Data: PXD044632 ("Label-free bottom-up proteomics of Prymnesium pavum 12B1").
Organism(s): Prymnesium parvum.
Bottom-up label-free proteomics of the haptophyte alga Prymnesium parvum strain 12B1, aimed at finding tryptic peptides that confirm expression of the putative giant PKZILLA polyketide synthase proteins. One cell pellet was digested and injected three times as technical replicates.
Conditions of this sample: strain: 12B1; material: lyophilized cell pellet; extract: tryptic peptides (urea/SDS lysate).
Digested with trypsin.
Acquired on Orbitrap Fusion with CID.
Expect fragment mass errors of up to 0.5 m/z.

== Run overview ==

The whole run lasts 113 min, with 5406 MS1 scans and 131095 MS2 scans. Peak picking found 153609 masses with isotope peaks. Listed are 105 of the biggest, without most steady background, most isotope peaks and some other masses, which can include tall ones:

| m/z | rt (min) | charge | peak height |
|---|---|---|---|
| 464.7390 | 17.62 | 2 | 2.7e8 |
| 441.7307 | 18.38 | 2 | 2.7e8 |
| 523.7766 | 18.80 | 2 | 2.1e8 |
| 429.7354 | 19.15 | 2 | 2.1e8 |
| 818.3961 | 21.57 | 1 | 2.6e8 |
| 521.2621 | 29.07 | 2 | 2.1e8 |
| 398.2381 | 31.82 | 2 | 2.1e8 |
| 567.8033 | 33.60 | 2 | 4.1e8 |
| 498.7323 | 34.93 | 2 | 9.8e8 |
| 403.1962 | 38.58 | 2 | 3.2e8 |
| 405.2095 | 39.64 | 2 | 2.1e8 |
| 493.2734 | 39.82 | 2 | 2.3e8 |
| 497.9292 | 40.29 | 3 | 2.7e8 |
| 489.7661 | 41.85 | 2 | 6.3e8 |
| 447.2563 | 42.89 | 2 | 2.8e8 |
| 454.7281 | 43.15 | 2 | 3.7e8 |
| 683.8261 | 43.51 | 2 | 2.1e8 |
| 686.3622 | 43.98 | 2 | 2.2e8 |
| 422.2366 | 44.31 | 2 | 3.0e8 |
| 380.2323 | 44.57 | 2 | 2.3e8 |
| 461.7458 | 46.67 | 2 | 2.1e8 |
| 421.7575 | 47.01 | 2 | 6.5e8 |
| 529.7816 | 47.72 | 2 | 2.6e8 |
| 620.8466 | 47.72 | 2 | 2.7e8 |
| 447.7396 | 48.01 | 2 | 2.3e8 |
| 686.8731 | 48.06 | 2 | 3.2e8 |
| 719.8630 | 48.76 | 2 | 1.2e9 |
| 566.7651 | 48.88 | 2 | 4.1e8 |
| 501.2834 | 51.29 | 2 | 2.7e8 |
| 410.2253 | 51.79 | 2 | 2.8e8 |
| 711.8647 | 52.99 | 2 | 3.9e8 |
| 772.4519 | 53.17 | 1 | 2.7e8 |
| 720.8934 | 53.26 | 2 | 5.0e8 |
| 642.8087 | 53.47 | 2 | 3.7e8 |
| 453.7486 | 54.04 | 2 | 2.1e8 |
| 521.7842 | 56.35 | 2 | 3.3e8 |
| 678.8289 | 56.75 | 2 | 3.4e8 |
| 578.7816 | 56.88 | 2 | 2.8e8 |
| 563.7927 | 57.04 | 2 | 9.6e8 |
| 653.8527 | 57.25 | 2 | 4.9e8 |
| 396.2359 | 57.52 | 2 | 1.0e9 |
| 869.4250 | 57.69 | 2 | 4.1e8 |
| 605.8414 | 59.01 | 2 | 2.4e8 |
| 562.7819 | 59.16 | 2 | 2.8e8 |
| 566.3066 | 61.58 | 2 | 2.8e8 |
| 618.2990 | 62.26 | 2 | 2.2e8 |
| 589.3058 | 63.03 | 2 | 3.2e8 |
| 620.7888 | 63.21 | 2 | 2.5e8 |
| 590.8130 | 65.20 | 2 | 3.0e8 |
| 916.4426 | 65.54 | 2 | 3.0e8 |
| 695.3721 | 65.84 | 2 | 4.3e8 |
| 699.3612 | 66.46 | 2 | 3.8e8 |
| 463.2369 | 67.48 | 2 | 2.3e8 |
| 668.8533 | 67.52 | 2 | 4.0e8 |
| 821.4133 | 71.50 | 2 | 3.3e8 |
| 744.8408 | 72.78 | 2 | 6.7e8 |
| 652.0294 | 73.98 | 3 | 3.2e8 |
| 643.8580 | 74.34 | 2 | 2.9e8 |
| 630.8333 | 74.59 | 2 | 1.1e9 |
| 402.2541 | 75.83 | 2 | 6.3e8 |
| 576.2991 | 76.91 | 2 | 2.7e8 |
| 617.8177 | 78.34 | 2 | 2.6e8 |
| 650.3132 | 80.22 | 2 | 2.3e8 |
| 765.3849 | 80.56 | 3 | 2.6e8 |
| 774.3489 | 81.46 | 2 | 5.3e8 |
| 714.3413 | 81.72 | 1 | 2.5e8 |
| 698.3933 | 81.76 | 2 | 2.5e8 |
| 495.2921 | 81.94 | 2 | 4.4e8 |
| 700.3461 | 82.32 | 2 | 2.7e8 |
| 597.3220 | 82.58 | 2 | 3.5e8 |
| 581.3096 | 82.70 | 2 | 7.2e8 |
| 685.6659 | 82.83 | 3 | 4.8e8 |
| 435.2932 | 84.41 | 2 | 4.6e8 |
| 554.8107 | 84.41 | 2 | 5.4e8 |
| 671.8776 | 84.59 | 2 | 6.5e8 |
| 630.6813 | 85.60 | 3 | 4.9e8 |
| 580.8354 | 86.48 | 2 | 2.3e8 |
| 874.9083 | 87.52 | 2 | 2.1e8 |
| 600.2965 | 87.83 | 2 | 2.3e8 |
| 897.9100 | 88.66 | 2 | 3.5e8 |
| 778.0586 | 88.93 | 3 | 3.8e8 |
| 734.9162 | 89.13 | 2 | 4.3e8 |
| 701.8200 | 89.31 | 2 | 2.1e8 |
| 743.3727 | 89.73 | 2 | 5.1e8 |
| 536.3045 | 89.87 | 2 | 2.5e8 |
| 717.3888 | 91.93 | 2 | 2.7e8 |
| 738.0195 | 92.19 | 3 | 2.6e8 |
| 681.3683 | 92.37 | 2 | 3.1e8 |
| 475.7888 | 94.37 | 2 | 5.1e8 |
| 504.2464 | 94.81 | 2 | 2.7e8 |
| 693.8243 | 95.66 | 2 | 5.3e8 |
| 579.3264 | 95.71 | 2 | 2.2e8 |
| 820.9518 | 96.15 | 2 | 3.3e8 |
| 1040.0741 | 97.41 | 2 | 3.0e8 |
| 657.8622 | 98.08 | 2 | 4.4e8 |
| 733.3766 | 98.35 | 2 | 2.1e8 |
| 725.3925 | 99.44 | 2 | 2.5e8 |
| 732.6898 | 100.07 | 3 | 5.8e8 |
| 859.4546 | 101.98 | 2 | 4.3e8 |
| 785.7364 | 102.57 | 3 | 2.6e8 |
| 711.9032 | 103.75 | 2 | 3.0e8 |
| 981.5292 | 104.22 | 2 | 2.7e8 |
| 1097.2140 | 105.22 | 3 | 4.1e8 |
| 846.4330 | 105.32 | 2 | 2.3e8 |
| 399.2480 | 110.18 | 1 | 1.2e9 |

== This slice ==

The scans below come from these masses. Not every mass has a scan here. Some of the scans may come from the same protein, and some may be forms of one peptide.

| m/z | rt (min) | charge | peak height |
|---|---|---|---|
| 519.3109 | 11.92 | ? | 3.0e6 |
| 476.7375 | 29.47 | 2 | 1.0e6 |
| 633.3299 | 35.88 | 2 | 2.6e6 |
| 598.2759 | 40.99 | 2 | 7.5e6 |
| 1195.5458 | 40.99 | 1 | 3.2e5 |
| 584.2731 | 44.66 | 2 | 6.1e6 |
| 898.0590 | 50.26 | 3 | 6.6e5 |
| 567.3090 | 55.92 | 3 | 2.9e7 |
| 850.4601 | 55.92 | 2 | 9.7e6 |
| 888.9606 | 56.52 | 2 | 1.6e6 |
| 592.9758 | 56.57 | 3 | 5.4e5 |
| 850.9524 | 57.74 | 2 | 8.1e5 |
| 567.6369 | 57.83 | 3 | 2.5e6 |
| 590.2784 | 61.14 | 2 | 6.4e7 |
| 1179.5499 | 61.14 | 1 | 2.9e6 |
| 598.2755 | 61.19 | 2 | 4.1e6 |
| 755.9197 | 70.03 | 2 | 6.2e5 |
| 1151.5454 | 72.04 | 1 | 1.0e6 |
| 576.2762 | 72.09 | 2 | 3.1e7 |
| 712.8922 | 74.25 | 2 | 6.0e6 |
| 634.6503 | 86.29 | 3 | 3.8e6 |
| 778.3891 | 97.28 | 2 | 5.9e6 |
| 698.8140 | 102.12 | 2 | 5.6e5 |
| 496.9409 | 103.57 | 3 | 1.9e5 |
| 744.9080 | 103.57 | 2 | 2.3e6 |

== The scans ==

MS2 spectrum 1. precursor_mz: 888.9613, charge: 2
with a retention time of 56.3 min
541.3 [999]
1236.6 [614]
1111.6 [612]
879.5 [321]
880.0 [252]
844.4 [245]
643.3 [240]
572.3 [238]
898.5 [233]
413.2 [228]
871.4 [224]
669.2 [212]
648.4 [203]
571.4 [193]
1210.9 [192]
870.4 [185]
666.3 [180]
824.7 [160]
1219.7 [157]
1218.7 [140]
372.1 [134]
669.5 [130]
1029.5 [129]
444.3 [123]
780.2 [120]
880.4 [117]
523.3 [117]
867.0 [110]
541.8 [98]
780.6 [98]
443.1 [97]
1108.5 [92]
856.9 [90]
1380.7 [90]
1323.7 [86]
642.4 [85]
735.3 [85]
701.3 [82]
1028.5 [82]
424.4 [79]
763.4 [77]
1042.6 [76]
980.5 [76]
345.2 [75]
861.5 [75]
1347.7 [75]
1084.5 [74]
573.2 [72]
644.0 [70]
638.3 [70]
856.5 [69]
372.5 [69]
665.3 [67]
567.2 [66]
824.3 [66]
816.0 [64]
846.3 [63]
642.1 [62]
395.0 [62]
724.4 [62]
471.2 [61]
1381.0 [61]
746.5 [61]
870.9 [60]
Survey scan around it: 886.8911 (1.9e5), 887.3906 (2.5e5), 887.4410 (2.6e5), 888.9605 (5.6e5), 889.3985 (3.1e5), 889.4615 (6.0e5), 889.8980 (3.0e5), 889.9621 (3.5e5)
Candidate sequences:
#1 PGGGQGLVNVTQGAPPAEK, almost certain
Ion assignments: y4 444.3; y5-H2O 523.3; y5 541.3; b7 567.2; a8 638.3; b8-H2O 648.4; b8 666.3; y7 669.2; b9-NH3 763.4; b10-H2O 861.5; b10 879.5; p-H2O 2+ 880.0; y9 898.5; b12 1108.5; y11 1111.6; y12 1210.9; b14-H2O 1218.7; b14-NH3 1219.7; b14 1236.6; y13 1323.7; y14 1380.7

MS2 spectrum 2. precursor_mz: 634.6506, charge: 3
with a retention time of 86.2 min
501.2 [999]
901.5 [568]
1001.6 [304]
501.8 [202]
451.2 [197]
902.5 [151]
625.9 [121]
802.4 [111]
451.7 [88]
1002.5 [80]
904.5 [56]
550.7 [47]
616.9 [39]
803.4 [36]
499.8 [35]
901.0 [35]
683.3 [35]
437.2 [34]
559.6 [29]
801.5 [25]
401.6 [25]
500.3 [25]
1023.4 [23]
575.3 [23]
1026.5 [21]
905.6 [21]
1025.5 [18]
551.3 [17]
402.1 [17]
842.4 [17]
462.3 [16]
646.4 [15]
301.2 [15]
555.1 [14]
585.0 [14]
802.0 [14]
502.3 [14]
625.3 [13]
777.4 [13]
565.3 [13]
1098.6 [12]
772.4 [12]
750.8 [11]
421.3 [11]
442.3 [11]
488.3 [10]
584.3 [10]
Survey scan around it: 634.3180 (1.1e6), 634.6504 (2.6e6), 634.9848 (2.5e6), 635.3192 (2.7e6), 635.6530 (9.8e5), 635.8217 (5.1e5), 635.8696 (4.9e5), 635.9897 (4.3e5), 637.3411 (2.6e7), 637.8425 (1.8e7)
Candidate sequences:
#1 SMKDPGWVPPELYTPGK, almost certain
Ion assignments: b7 2+ 401.6; b8 2+ 451.2; b9 2+ 499.8; y9 2+ 501.2; y10 2+ 550.7; b14 2+ 801.5; b7 802.4; b7 13C 803.4; b8 901.5; b8 13C 902.5; y8 904.5; y8 13C 905.6; y9 1001.6; y9 13C 1002.5

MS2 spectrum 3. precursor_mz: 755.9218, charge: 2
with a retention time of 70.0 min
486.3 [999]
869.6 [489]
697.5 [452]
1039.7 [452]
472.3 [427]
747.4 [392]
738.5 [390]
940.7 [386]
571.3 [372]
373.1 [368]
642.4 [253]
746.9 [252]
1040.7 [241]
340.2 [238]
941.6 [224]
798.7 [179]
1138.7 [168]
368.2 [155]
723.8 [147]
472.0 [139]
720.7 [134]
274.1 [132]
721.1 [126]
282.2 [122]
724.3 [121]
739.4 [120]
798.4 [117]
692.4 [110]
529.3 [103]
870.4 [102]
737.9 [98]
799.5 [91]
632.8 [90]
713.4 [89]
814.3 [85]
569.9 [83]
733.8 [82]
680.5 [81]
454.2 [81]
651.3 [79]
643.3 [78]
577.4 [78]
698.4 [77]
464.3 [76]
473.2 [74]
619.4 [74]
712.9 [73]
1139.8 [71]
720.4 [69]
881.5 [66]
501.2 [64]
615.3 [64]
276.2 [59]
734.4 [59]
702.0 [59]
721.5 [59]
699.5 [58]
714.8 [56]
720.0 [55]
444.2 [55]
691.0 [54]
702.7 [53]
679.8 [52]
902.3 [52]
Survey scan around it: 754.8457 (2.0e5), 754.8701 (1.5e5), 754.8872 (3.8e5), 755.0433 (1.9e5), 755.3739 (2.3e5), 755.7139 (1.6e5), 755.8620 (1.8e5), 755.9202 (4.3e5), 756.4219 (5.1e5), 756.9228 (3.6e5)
Candidate sequences:
#1 (+42.01)-AC(+57.02)VVVAATPVTKPR, almost certain
Ion assignments: b2 274.1; b3 373.1; a4 444.2; b4-H2O 454.2; b4 472.3; b4 13C 473.2; y4 501.2; y11 2+ 569.9; b5 571.3; y12 2+ 619.4; b6 642.4; b6 13C 643.3; y6-NH3 680.5; y6 697.5; y6 13C 698.4; b7 713.4; p-H2O 2+ 746.9; y7 798.7; b8 814.3; y8 869.6; y9 940.7; y9 13C 941.6; y10 1039.7; y10 13C 1040.7; y11 1138.7; y11 13C 1139.8

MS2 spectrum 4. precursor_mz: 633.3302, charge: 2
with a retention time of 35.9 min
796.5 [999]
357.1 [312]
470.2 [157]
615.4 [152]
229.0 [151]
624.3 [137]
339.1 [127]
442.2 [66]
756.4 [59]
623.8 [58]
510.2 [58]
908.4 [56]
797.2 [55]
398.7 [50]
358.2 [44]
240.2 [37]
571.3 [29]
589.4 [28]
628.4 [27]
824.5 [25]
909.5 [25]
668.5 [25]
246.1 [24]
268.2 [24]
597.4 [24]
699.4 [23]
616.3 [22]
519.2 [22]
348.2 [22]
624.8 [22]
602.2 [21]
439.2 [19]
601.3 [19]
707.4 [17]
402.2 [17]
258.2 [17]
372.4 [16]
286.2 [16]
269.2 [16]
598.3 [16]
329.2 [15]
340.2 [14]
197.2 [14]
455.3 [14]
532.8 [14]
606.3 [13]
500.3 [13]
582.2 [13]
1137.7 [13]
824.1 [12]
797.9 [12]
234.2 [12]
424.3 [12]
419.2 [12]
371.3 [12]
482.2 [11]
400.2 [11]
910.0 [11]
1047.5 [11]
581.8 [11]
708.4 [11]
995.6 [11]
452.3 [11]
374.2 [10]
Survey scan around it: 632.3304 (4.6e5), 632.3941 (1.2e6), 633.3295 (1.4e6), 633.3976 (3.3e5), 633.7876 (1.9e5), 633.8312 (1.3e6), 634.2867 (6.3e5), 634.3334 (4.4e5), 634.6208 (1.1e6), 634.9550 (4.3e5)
Candidate sequences:
#1 (+27.99)-AEQIPAGGRPGGK, more likely than not
Ion assignments: b2 229.0; b3-H2O 339.1; b3 357.1; y4 358.2; y9 2+ 398.7; a4 442.2; b4 470.2; y11 2+ 519.2; y6 571.3; p-H2O 2+ 624.3; y7 628.4; y8 699.4; y9 796.5; b9 908.4

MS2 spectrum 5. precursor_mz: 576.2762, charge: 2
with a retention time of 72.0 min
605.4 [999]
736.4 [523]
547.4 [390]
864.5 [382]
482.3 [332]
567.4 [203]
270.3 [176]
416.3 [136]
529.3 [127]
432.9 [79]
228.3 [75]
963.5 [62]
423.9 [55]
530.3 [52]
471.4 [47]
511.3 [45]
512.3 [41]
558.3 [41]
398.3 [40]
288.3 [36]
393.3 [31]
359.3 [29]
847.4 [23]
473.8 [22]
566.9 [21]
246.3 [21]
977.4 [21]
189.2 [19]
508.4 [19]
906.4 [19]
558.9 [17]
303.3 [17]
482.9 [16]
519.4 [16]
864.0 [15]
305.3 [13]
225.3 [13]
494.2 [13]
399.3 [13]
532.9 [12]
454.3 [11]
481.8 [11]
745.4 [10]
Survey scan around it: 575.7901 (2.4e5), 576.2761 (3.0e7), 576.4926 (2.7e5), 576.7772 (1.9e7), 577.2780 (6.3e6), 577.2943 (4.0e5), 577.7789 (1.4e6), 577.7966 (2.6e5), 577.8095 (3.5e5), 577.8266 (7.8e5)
Candidate sequences:
#1 STVQMPDFAR, almost certain
Ion assignments: b2 189.2; y2-H2O 228.3; y2 246.3; b3-H2O 270.3; b3 288.3; y3 393.3; b4-H2O 398.3; b4 416.3; y7-H2O 2+ 423.9; y7 2+ 432.9; y8 2+ 482.3; y4 508.4; b5-H2O 529.3; b5 547.4; p-H2O 2+ 567.4; y5 605.4; y6 736.4; y7-NH3 847.4; y7 864.5; b8 906.4; y8 963.5; b9 977.4

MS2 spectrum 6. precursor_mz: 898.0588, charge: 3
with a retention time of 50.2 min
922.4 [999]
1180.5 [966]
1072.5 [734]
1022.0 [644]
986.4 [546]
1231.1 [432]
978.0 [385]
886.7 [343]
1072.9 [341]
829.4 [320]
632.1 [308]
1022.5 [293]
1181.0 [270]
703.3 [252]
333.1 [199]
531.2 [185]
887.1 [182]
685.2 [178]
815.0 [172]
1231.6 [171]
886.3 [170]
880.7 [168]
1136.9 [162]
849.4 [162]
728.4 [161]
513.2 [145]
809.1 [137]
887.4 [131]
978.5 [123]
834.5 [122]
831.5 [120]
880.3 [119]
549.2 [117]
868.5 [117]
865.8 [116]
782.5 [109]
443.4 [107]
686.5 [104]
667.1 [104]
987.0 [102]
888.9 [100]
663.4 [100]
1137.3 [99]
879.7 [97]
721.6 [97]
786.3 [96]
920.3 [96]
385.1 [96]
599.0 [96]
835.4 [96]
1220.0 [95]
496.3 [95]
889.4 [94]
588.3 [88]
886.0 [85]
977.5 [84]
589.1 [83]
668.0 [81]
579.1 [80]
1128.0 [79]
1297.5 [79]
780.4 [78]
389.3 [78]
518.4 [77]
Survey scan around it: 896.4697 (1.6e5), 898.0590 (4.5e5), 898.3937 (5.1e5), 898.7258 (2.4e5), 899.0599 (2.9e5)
Candidate sequences:
#1 C(+57.02)ATSETAQADSDSATSQLHAANADAAK, almost certain
Ion assignments: b3 333.1; b5-H2O 531.2; b5 549.2; y12 2+ 599.0; y14 2+ 685.2; b7-H2O 703.3; y15 2+ 728.4; y16 2+ 786.3; y17 2+ 829.4; b8 849.4; y9 868.5; y18 2+ 886.7; b9 920.3; y19 2+ 922.4; y20 2+ 986.4; y21 2+ 1022.0; y22 2+ 1072.5; y23-H2O 2+ 1128.0; y23 2+ 1137.3; y24 2+ 1180.5; y25 2+ 1231.1; y13 1297.5

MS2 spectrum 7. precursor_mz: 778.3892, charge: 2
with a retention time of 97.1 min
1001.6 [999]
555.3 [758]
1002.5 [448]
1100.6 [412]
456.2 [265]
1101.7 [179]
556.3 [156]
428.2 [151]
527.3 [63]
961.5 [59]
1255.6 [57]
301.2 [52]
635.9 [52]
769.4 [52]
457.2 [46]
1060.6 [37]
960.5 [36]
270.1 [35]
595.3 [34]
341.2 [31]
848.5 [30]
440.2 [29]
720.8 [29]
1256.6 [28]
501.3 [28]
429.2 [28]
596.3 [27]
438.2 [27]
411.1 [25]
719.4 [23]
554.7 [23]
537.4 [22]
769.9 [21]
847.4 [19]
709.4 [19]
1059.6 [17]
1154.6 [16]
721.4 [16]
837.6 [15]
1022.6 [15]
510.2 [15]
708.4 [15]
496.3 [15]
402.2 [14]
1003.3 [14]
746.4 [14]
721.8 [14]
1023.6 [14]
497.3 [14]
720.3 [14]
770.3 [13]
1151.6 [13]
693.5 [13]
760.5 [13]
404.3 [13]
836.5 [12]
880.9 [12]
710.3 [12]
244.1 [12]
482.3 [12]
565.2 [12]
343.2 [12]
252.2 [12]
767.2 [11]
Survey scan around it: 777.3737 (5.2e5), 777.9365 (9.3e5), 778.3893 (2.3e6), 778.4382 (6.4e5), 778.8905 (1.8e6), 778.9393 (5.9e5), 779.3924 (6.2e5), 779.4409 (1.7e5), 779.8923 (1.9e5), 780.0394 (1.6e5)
Compared with scan 2, this peptide measures about 346.17 Da lighter. The peaks in common include scan 2's y9 and y9 2+. Shifted by that mass: scan 2's b7 to 456.2 (b4 here), b8 to 555.3 (b5 here).
Candidate sequences:
#1 DPGWVPPELYTPGK, almost certain
Ion assignments: b3 270.1; y3 301.2; a4 428.2; b4-H2O 438.2; b4 456.2; b4 13C 457.2; y9 2+ 501.3; a5 527.3; b5-H2O 537.4; b5 555.3; b5 13C 556.3; p-H2O 2+ 769.4; y9 1001.6; y9 13C 1002.5; y10 1100.6; y10 13C 1101.7; b10 1154.6; b11 1255.6; b11 13C 1256.6

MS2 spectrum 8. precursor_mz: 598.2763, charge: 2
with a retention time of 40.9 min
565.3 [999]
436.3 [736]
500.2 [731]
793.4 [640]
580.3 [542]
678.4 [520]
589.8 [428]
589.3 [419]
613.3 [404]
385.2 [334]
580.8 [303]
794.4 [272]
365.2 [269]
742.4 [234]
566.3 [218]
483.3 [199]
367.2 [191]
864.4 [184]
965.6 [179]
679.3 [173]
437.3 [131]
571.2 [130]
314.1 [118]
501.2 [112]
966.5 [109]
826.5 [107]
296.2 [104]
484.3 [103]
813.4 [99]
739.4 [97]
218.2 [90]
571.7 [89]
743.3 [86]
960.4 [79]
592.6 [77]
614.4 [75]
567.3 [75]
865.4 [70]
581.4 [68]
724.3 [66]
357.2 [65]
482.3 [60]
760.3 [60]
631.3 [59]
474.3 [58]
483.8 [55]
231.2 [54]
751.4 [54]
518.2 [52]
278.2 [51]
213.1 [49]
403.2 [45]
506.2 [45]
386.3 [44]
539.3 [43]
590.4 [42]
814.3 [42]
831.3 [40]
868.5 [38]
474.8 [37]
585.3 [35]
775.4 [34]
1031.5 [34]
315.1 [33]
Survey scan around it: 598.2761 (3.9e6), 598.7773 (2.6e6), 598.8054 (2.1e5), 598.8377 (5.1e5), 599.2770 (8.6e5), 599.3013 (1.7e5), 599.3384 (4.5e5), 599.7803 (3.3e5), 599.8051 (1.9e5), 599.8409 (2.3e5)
Candidate sequences:
#1 ETTADLEAM(+15.99)AK, almost certain
Ion assignments: b2-H2O 213.1; y2 218.2; b2 231.2; b3-H2O 314.1; y3 365.2; b4-H2O 385.2; b4-H2O 13C 386.3; b4 403.2; y4 436.3; y4 13C 437.3; y9 2+ 483.3; b5-H2O 500.2; b5-H2O 13C 501.2; b5 518.2; y5 565.3; y5 13C 566.3; p-H2O 2+ 589.3; b6-H2O 613.3; b6-H2O 13C 614.4; b6 631.3; y6 678.4; y6 13C 679.3; b7-H2O 742.4; b7-H2O 13C 743.3; b7 760.3; y7-H2O 775.4; y7 793.4; y7 13C 794.4; b8-H2O 813.4; b8-H2O 13C 814.3; b8 831.3; y8 864.4; y8 13C 865.4; b9-H2O 960.4; y9 965.6; y9 13C 966.5; b10-H2O 1031.5

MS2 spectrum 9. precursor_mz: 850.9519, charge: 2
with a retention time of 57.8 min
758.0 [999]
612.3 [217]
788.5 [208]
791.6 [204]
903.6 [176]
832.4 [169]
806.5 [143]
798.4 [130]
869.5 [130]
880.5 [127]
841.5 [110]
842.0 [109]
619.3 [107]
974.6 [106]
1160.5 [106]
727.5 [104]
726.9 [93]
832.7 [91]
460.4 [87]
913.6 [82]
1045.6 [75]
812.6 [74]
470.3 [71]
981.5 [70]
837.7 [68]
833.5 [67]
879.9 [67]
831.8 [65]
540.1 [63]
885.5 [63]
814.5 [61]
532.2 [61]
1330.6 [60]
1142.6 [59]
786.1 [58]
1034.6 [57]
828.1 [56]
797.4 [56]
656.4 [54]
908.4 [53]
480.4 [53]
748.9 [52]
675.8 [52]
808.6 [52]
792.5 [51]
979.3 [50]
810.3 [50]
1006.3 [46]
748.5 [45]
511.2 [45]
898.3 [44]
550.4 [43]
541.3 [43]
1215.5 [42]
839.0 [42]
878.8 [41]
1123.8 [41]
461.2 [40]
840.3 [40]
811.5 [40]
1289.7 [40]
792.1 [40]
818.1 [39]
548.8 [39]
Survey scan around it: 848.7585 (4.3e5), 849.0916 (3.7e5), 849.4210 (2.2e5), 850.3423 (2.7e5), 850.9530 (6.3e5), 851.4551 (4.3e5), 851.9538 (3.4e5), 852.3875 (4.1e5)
Candidate sequences:
#1 SVPKEDAAN(+0.98)GTAVSLIK, almost certain
Ion assignments: y4 460.4; y6-H2O or b13-H2O 2+ 612.3; b6 656.4; b7 727.5; y15 2+ 758.0; y8 788.5; b8 798.4; p-H2O 2+ 842.0; y9 903.6; b9 913.6; y10 974.6; y11 1045.6; y12 1160.5; y13 1289.7

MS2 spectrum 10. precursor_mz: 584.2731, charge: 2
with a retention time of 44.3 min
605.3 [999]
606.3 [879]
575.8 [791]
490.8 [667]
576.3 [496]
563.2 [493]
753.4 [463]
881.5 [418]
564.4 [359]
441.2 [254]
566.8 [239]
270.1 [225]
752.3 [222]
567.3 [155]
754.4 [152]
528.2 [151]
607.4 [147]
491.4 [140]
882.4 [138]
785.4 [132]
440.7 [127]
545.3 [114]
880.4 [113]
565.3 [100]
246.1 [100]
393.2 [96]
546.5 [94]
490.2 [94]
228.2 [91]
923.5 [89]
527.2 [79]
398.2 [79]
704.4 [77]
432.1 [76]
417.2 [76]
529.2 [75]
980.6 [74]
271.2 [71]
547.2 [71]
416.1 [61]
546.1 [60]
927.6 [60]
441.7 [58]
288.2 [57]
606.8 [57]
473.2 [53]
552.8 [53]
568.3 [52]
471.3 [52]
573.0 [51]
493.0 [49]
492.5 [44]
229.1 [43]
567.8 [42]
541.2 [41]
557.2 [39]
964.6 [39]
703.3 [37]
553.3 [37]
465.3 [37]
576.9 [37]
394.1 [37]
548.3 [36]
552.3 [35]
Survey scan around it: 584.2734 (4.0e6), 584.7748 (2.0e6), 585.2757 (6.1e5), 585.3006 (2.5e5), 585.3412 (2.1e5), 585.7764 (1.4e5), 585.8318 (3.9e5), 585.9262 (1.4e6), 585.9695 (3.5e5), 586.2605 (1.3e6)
Relative to scan 5, this peptide measures about 15.99 Da heavier. The peaks in common include that scan's b3, b4, y2, y3 and y5. Moved by the same mass, divided by the ion's charge: that scan's b5 to 563.2, y6 to 752.3, y7 to 880.4, y7 2+ to 441.2.
Candidate sequences:
#1 STVQM(+15.99)PDFAR, almost certain
Ion assignments: y2-H2O 228.2; y2 246.1; b3-H2O 270.1; b3 288.2; y3 393.2; y3 13C 394.1; b4-H2O 398.2; b4 416.1; y7 2+ 441.2; y8 2+ or y4-H2O 490.2; b5-H2O 545.3; b5 563.2; p-NH3 2+ 576.3; y5 605.3; y6 752.3; y7 880.4

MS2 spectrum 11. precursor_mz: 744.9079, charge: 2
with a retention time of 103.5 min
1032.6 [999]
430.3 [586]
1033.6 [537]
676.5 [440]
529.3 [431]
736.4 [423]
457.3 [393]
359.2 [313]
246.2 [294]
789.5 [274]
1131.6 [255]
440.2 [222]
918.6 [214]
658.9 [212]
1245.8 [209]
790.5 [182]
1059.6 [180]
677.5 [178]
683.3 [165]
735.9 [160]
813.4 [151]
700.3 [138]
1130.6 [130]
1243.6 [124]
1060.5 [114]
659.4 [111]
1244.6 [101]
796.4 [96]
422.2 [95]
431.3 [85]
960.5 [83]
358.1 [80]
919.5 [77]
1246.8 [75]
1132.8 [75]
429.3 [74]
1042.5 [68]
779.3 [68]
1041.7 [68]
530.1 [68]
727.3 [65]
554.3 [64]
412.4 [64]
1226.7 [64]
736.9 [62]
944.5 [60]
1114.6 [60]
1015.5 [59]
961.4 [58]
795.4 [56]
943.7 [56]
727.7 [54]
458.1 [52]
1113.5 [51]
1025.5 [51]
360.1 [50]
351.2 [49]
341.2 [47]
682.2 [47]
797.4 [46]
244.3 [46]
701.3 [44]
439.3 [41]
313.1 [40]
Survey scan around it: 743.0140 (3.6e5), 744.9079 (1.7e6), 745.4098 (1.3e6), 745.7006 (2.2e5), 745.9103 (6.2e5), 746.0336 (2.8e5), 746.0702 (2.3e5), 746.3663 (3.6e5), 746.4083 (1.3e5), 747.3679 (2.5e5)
Candidate sequences:
#1 TAANVNELFVAIAR, almost certain
Ion assignments: b3 244.3; y2 246.2; b4-NH3 341.2; b4 358.1; y3 359.2; y3 13C 360.1; a5 429.3; y4 430.3; y4 13C 431.3; b5-H2O 439.3; b5-NH3 440.2; b5 457.3; b5 13C 458.1; y5 529.3; b6-NH3 554.3; y12 2+ 658.9; y6 676.5; y6 13C 677.5; b7-H2O 682.2; b7-NH3 683.3; b7 700.3; b7 13C 701.3; p-H2O 2+ 736.4; y7 789.5; y7 13C 790.5; b8-H2O 795.4; b8-NH3 796.4; b8-NH3 13C 797.4; b8 813.4; y8 918.6; y8 13C 919.5; b9 960.5; b9 13C 961.4; y9-NH3 1015.5; y9 1032.6; y9 13C 1033.6; b10-H2O 1041.7; b10-NH3 1042.5; b10 1059.6; b10 13C 1060.5; b11-NH3 1113.5; y10-NH3 1114.6; b11 1130.6; y10 1131.6; y10 13C 1132.8; b12-NH3 1226.7; b12 1243.6; b12 13C 1244.6; y11 1245.8; y11 13C 1246.8

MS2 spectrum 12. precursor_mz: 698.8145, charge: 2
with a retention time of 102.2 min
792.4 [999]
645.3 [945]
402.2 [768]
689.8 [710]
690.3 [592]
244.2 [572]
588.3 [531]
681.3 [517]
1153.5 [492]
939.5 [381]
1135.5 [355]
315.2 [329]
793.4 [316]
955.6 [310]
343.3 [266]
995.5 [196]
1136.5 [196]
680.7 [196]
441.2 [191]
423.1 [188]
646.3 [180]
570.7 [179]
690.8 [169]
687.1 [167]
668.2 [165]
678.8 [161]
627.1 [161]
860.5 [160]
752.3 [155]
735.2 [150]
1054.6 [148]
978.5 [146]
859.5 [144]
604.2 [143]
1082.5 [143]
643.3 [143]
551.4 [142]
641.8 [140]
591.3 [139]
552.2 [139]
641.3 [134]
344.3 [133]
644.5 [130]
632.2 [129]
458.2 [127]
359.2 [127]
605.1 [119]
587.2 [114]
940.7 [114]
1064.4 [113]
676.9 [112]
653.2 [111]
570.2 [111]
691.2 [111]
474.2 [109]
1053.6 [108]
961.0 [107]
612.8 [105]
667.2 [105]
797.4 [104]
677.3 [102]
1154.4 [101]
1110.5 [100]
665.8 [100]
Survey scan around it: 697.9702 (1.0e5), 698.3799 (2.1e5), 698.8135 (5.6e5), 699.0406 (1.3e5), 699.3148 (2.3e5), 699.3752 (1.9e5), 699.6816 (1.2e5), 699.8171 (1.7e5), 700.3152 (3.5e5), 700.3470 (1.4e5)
Candidate sequences:
#1 DGGGGNFFGWSAPK, almost certain
Ion assignments: y2 244.2; y3 315.2; y4 402.2; b6-NH3 441.2; b6 458.2; b7-H2O 587.2; y5 588.3; y12 2+ 612.8; y13 2+ 641.3; y6 645.3; y6 13C 646.3; p-H2O 2+ 689.8; b8-NH3 735.2; b8 752.3; y7 792.4; y7 13C 793.4; y8 939.5; b10 995.5; y9 1053.6; b11-H2O 1064.4; b11 1082.5; y10 1110.5; b12-H2O 1135.5; b12-H2O 13C 1136.5; b12 1153.5; b12 13C 1154.4

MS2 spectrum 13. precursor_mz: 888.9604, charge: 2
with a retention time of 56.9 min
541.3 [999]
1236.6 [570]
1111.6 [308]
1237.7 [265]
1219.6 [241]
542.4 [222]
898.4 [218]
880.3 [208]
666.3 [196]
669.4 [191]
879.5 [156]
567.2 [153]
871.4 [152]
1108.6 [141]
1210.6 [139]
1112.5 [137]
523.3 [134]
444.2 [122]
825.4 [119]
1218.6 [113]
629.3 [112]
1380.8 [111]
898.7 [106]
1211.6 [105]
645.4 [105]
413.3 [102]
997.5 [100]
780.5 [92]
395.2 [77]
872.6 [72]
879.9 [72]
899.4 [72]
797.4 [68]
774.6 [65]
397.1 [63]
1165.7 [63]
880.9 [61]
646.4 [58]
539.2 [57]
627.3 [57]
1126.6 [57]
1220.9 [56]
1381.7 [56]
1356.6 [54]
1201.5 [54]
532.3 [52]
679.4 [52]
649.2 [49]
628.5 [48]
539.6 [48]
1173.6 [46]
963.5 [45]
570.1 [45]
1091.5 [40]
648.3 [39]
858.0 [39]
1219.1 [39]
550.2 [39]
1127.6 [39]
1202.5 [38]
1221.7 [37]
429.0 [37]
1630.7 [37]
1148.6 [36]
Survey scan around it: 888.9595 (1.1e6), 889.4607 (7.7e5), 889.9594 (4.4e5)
Same precursor as scan 1. Recurring here: scan 1's b14, y4, y5, y7, y9, y11, y12 and y14.
Candidate sequences:
#1 PGGGQGLVNVTQGAPPAEK, almost certain
Ion assignments: b5 397.1; y4 444.2; y5-H2O 523.3; a7 539.2; y5 541.3; y5 13C 542.4; b7-NH3 550.2; b7 567.2; b8-H2O 648.3; b8-NH3 649.2; b8 666.3; y7 669.4; y8 797.4; b10 879.5; p-H2O 2+ 879.9; y9 898.4; b11-NH3 963.5; y10 997.5; b12-NH3 1091.5; b12 1108.6; y11 1111.6; y11 13C 1112.5; b13-NH3 1148.6; b13 1165.7; y12 1210.6; y12 13C 1211.6; b14-H2O 1218.6; b14-NH3 1219.6; b14 1236.6; b14 13C 1237.7; y14 1380.8; y14 13C 1381.7; b18 1630.7

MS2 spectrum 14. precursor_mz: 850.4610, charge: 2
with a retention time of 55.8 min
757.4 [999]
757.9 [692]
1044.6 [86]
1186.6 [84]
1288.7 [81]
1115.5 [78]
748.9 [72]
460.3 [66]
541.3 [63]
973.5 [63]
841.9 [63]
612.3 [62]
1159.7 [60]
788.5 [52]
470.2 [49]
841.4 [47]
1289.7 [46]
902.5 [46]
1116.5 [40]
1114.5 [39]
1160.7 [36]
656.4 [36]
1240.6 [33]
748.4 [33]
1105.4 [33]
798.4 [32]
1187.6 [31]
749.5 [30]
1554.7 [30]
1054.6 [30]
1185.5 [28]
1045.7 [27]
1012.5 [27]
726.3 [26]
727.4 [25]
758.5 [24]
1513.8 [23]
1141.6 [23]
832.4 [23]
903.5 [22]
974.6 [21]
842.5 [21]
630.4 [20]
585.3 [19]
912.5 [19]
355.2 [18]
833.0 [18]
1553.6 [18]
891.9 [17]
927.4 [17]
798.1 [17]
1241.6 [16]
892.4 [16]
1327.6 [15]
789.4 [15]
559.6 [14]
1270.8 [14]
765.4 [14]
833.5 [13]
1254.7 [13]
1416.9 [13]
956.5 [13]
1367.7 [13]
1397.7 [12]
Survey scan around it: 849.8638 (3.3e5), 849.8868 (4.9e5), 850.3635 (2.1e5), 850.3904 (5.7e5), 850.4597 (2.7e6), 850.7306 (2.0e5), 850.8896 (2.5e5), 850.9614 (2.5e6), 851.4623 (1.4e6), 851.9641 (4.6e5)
Against scan 9, the neutral mass is about 0.98 Da lighter. The peaks in common include that scan's b6, b7, b8, y4 and y8.
Candidate sequences:
#1 SVPKEDAANGTAVSLIK, almost certain
Ion assignments: y4 460.3; b5 541.3; y6 630.4; b6 656.4; b7 727.4; y15-H2O 2+ 748.4; y15 2+ 757.4; y8 788.5; y8 13C 789.4; b8 798.4; p-H2O 2+ 841.4; y9 902.5; y9 13C 903.5; b9 912.5; y10 973.5; y10 13C 974.6; y11 1044.6; y11 13C 1045.7; y12 1159.7; y12 13C 1160.7; b13 1240.6; b13 13C 1241.6; y13 1288.7; y13 13C 1289.7; b14 1327.6; y15 1513.8

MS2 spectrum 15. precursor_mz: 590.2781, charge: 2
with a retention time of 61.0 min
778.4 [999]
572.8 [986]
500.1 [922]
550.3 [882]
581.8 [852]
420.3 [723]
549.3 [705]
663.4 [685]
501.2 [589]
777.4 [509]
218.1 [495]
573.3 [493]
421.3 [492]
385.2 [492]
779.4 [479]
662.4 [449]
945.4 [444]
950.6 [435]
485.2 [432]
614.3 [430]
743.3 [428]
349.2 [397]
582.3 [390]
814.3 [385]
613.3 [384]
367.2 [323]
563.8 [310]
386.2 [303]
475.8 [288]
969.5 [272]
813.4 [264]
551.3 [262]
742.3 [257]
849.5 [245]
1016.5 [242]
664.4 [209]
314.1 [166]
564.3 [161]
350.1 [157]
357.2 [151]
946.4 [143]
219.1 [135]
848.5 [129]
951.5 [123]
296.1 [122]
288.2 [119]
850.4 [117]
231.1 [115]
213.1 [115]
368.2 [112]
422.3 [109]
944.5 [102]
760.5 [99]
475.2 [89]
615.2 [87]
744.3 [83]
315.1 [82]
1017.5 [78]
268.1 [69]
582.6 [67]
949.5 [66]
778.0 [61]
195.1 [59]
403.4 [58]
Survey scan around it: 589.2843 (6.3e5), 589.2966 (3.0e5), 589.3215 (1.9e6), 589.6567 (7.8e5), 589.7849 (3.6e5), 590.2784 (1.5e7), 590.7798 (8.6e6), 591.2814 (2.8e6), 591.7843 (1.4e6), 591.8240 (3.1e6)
Relative to scan 8, this peptide measures about 16.00 Da lighter. Recurring here: that scan's b2 and y2. Shifted by that mass: scan 8's y3 to 349.2, y4 to 420.3, y5 to 549.3, y6 to 662.4, y7 to 777.4.
Candidate sequences:
#1 ETTADLEAMAK, almost certain
Ion assignments: b2-H2O 213.1; y2 218.1; b2 231.1; b3-H2O 314.1; y3 349.2; b4-H2O 385.2; y4 420.3; y9 2+ 475.2; y5 549.3; b6-H2O 613.3; y6 662.4; b7-H2O 742.3; y7 777.4; b8-H2O 813.4; y8 848.5; b9-H2O 944.5; y9 949.5

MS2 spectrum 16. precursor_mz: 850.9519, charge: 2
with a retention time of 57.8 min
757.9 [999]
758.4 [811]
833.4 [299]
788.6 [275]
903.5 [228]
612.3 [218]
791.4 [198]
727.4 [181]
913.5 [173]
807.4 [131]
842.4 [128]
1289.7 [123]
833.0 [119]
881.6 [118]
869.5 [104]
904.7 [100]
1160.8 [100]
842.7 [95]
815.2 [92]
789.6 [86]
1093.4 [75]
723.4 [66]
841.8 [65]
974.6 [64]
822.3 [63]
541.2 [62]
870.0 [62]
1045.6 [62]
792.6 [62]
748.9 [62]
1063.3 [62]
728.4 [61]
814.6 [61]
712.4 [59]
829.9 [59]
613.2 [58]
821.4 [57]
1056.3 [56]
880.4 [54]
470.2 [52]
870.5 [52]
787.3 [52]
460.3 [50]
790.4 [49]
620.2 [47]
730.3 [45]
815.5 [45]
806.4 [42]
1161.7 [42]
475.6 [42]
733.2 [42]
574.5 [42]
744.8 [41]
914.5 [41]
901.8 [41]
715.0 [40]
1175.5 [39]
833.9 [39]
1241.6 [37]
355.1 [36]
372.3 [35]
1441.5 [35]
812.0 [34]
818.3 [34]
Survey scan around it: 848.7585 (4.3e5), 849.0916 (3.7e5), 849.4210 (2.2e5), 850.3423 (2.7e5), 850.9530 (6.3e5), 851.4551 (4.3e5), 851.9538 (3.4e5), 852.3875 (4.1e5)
The same precursor as scan 9 and at about the same time. Recurring here: scan 9's y4, y8, y9, y10, y11, y12, y13 and y15 2+.
Candidate sequences:
#1 SVPKEDAAN(+0.98)GTAVSLIK, almost certain
Ion assignments: y4 460.3; b13-H2O 2+ or y6-H2O 612.3; b7 727.4; b7 13C 728.4; y15 2+ 757.9; y8 788.6; y8 13C 789.6; y16 2+ 807.4; y9 903.5; b9 913.5; b9 13C 914.5; y10 974.6; y11 1045.6; y12 1160.8; y12 13C 1161.7; b13 1241.6; y13 1289.7

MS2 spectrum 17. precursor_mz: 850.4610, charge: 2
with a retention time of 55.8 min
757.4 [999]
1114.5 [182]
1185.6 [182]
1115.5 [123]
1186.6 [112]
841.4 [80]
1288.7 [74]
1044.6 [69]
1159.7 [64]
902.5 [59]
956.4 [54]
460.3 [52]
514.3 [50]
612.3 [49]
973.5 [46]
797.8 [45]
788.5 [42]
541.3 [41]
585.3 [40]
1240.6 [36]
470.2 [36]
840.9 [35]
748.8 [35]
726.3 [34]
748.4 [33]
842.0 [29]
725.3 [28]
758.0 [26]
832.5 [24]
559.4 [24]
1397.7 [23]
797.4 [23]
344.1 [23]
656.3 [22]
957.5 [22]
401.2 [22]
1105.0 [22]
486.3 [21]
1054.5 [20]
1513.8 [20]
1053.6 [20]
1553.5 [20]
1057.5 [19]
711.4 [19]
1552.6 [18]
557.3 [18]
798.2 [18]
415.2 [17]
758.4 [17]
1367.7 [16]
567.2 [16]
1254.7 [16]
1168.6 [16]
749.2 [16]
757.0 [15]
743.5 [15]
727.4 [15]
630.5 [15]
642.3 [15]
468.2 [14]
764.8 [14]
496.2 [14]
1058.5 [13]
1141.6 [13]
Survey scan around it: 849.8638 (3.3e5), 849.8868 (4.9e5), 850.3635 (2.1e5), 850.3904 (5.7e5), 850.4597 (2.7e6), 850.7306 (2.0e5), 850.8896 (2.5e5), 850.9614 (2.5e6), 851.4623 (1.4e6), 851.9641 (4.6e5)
The same precursor as scan 14 and at about the same time. Recurring here: scan 14's y8, y9, y10, y11, y12, y13, y15 and y15 2+.
Candidate sequences:
#1 SVPKEDAANGTAVSLIK, almost certain
Ion assignments: y4 460.3; b5 541.3; y5 559.4; b6 656.3; y15-H2O 2+ 748.4; y15 2+ 757.4; y8 788.5; p-H2O 2+ 841.4; y9 902.5; y10 973.5; y11 1044.6; y12 1159.7; b13 1240.6; y13 1288.7; y15 1513.8

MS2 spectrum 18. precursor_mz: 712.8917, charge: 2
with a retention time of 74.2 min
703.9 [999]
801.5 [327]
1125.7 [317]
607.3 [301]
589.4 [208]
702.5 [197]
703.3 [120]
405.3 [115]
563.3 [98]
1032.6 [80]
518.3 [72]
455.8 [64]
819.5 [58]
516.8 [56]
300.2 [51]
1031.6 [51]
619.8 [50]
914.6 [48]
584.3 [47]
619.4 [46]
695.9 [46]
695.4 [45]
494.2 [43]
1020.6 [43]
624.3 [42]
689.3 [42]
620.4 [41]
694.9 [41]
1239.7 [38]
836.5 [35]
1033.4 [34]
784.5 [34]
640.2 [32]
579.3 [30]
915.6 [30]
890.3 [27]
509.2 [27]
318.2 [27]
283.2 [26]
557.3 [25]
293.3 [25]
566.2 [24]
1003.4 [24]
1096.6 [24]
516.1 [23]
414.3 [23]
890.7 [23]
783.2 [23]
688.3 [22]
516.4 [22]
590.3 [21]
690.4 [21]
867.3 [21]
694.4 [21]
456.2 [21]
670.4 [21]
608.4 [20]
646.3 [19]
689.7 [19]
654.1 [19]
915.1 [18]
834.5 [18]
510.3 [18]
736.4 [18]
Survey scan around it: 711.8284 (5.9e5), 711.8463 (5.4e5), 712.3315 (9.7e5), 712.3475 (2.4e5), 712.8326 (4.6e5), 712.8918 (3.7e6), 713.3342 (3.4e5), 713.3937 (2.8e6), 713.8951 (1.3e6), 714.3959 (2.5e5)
Candidate sequences:
#1 QGNPNIVIALSGNK, almost certain
Ion assignments: b3-NH3 283.2; y3 318.2; y4 405.3; b5-NH3 494.2; y5 518.3; y11 2+ 563.3; y6 589.4; y6 13C 590.3; b6-NH3 607.3; b6-NH3 13C 608.4; b6 624.3; a7 695.4; y7 702.5; p-H2O 2+ 703.9; y8-NH3 784.5; y8 801.5; b8-NH3 819.5; b8 836.5; y9 914.6; b10 1020.6; y11 1125.7; y12 1239.7

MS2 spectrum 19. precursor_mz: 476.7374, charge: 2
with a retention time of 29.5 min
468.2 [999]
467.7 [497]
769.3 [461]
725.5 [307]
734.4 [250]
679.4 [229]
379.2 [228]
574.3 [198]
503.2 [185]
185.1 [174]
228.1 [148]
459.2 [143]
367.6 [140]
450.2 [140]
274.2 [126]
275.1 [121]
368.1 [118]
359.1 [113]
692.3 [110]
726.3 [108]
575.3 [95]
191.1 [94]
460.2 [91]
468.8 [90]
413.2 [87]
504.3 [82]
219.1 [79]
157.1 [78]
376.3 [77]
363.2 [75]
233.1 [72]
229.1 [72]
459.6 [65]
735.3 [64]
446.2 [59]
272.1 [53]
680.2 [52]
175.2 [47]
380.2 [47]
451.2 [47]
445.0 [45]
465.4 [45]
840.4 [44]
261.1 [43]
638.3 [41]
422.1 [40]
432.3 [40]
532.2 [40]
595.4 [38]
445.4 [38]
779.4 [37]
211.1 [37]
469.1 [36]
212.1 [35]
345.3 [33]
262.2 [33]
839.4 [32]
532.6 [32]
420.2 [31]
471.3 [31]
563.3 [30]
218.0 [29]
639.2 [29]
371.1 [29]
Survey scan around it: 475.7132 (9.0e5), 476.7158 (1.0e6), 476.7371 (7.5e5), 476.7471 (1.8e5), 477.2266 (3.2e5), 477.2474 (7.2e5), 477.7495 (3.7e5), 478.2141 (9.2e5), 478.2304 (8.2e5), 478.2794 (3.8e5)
Candidate sequences: none found

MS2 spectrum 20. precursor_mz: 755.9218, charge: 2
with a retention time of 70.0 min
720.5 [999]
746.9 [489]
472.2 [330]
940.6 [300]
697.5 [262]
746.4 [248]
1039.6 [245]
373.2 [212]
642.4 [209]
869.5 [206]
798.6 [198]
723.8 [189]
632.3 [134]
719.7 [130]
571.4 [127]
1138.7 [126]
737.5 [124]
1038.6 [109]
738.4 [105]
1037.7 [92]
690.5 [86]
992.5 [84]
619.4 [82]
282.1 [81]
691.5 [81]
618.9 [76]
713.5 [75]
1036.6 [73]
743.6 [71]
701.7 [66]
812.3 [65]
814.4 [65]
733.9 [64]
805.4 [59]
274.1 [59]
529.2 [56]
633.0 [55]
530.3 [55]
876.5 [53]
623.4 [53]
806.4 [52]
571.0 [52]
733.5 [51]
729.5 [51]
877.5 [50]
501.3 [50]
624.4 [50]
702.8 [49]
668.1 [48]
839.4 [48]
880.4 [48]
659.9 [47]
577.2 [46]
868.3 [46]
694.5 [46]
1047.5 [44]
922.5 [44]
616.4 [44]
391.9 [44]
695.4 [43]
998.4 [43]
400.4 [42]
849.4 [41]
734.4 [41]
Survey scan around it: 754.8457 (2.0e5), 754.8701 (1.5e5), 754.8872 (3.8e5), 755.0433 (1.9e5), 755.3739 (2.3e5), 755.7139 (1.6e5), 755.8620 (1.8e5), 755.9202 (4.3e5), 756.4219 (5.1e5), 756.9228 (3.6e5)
Same precursor as scan 3 and at about the same time. Recurring here: that scan's y4, y6, y7, y8, y9, y10, y11 and y12 2+.
Candidate sequences:
#1 (+42.01)-AC(+57.02)VVVAATPVTKPR, almost certain
Ion assignments: b2 274.1; b3 373.2; y3 400.4; b4 472.2; y4 501.3; b5 571.4; y12 2+ 619.4; b6 642.4; y13-H2O 2+ 690.5; y6 697.5; b7 713.5; p-H2O 2+ 746.9; y7 798.6; b8 814.4; y8 869.5; y9 940.6; b10-H2O 992.5; y10 1039.6; y11 1138.7

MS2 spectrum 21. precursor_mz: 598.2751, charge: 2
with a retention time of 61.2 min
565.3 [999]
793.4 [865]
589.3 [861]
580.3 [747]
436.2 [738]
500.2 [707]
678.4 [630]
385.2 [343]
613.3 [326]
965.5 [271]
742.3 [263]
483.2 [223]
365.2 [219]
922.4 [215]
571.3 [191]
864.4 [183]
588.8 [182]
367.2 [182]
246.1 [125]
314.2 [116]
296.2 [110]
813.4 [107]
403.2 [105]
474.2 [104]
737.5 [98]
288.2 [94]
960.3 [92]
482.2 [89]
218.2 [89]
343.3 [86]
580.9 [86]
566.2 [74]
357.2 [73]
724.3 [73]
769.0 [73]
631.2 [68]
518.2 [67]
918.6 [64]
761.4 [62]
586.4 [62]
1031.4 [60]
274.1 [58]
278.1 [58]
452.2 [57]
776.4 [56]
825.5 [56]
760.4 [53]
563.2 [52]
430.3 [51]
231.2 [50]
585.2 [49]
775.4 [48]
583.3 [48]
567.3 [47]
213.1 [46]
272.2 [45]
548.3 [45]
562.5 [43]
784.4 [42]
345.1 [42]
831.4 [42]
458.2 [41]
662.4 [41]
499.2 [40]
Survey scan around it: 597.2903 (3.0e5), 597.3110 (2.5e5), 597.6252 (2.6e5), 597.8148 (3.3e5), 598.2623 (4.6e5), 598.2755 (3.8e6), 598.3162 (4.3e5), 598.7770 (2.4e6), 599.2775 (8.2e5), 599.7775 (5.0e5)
The same precursor as scan 8, but 20 min later. The peaks in common include scan 8's y3, y4, y5, y6, y7, y8, y9 and y9 2+.
Candidate sequences:
#1 ETTADLEAM(+15.99)AK, almost certain
Ion assignments: b2-H2O 213.1; y2 218.2; b2 231.2; b3-H2O 314.2; y3 365.2; b4-H2O 385.2; b4 403.2; y4 436.2; y9-H2O 2+ 474.2; y9 2+ 483.2; b5-H2O 500.2; b5 518.2; y5-NH3 548.3; y5 565.3; y5 13C 566.2; p-H2O 2+ 589.3; b6-H2O 613.3; b6 631.2; y6 678.4; b7-H2O 742.3; b7 760.4; y7-H2O 775.4; y7-NH3 776.4; y7 793.4; b8-H2O 813.4; b8 831.4; y8 864.4; b9-H2O 960.3; y9 965.5; b10-H2O 1031.4

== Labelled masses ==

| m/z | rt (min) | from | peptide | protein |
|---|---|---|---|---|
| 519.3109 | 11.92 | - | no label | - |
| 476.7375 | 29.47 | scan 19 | no label | - |
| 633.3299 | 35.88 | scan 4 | (+27.99)-AEQIPAGGRPGGK (uncertain) | Uncharacterized protein (A0AB34JNG4), if the peptide is right |
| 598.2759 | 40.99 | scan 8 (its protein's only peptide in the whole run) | ETTADLEAM(+15.99)AK | Chloroplast light harvesting protein (A0AB34IN39) (rests on one peptide) |
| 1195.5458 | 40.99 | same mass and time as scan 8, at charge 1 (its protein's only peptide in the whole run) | ETTADLEAM(+15.99)AK | Chloroplast light harvesting protein (A0AB34IN39) (rests on one peptide) |
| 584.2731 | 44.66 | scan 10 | STVQM(+15.99)PDFAR | Uncharacterized protein (A0AB34JNG4) |
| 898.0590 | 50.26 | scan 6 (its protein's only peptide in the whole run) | C(+57.02)ATSETAQADSDSATSQLHAANADAAK | COPI associated protein (A0AB34JTX7) (rests on one peptide) |
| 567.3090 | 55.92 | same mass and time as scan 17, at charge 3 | SVPKEDAANGTAVSLIK | Uncharacterized protein (A0AB34JNG4) |
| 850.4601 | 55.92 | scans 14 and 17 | SVPKEDAANGTAVSLIK | Uncharacterized protein (A0AB34JNG4) |
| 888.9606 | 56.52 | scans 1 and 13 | PGGGQGLVNVTQGAPPAEK | Uncharacterized protein (A0AB34I8R4) |
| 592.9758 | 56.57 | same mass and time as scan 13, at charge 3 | PGGGQGLVNVTQGAPPAEK | Uncharacterized protein (A0AB34I8R4) |
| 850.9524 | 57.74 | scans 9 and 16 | SVPKEDAAN(+0.98)GTAVSLIK | Uncharacterized protein (A0AB34JNG4) |
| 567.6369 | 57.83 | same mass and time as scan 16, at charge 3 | SVPKEDAAN(+0.98)GTAVSLIK | Uncharacterized protein (A0AB34JNG4) |
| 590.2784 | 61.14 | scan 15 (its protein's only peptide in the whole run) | ETTADLEAMAK | Chloroplast light harvesting protein (A0AB34IN39) (rests on one peptide) |
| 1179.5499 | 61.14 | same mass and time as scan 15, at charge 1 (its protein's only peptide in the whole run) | ETTADLEAMAK | Chloroplast light harvesting protein (A0AB34IN39) (rests on one peptide) |
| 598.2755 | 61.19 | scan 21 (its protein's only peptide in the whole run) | ETTADLEAM(+15.99)AK | Chloroplast light harvesting protein (A0AB34IN39) (rests on one peptide) |
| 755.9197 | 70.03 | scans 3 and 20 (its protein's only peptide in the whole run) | (+42.01)-AC(+57.02)VVVAATPVTKPR | Uncharacterized protein (A0AB34K5Q2) (rests on one peptide) |
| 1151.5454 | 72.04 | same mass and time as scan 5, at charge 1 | STVQMPDFAR | Uncharacterized protein (A0AB34JNG4) |
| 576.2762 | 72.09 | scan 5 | STVQMPDFAR | Uncharacterized protein (A0AB34JNG4) |
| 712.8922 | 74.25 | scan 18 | QGNPNIVIALSGNK | Uncharacterized protein (A0AB34I8R4) |
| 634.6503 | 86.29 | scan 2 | SMKDPGWVPPELYTPGK | Uncharacterized protein (A0AB34JNG4) |
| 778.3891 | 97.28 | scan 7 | DPGWVPPELYTPGK | Uncharacterized protein (A0AB34JNG4) |
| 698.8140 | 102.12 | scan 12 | DGGGGNFFGWSAPK | Uncharacterized protein (A0AB34JNG4) |
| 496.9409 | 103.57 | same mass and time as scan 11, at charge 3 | TAANVNELFVAIAR | Uncharacterized protein (A0AB34I8R4) |
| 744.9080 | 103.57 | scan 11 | TAANVNELFVAIAR | Uncharacterized protein (A0AB34I8R4) |

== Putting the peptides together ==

- Scans 1, 11, 13 and 18: 3 peptides of Uncharacterized protein (AB1Y20_016483, A0AB34I8R4). These scans cover residues 110-123, 155-168 and 179-197 of its 201 residues.
- Scans 2, 5, 7, 9, 10, 12, 14, 16 and 17: 5 peptides of Uncharacterized protein (AB1Y20_017495, A0AB34JNG4). These scans cover residues 6-32, 78-91 and 140-156 of its 160 residues. Scan 4 may belong here too.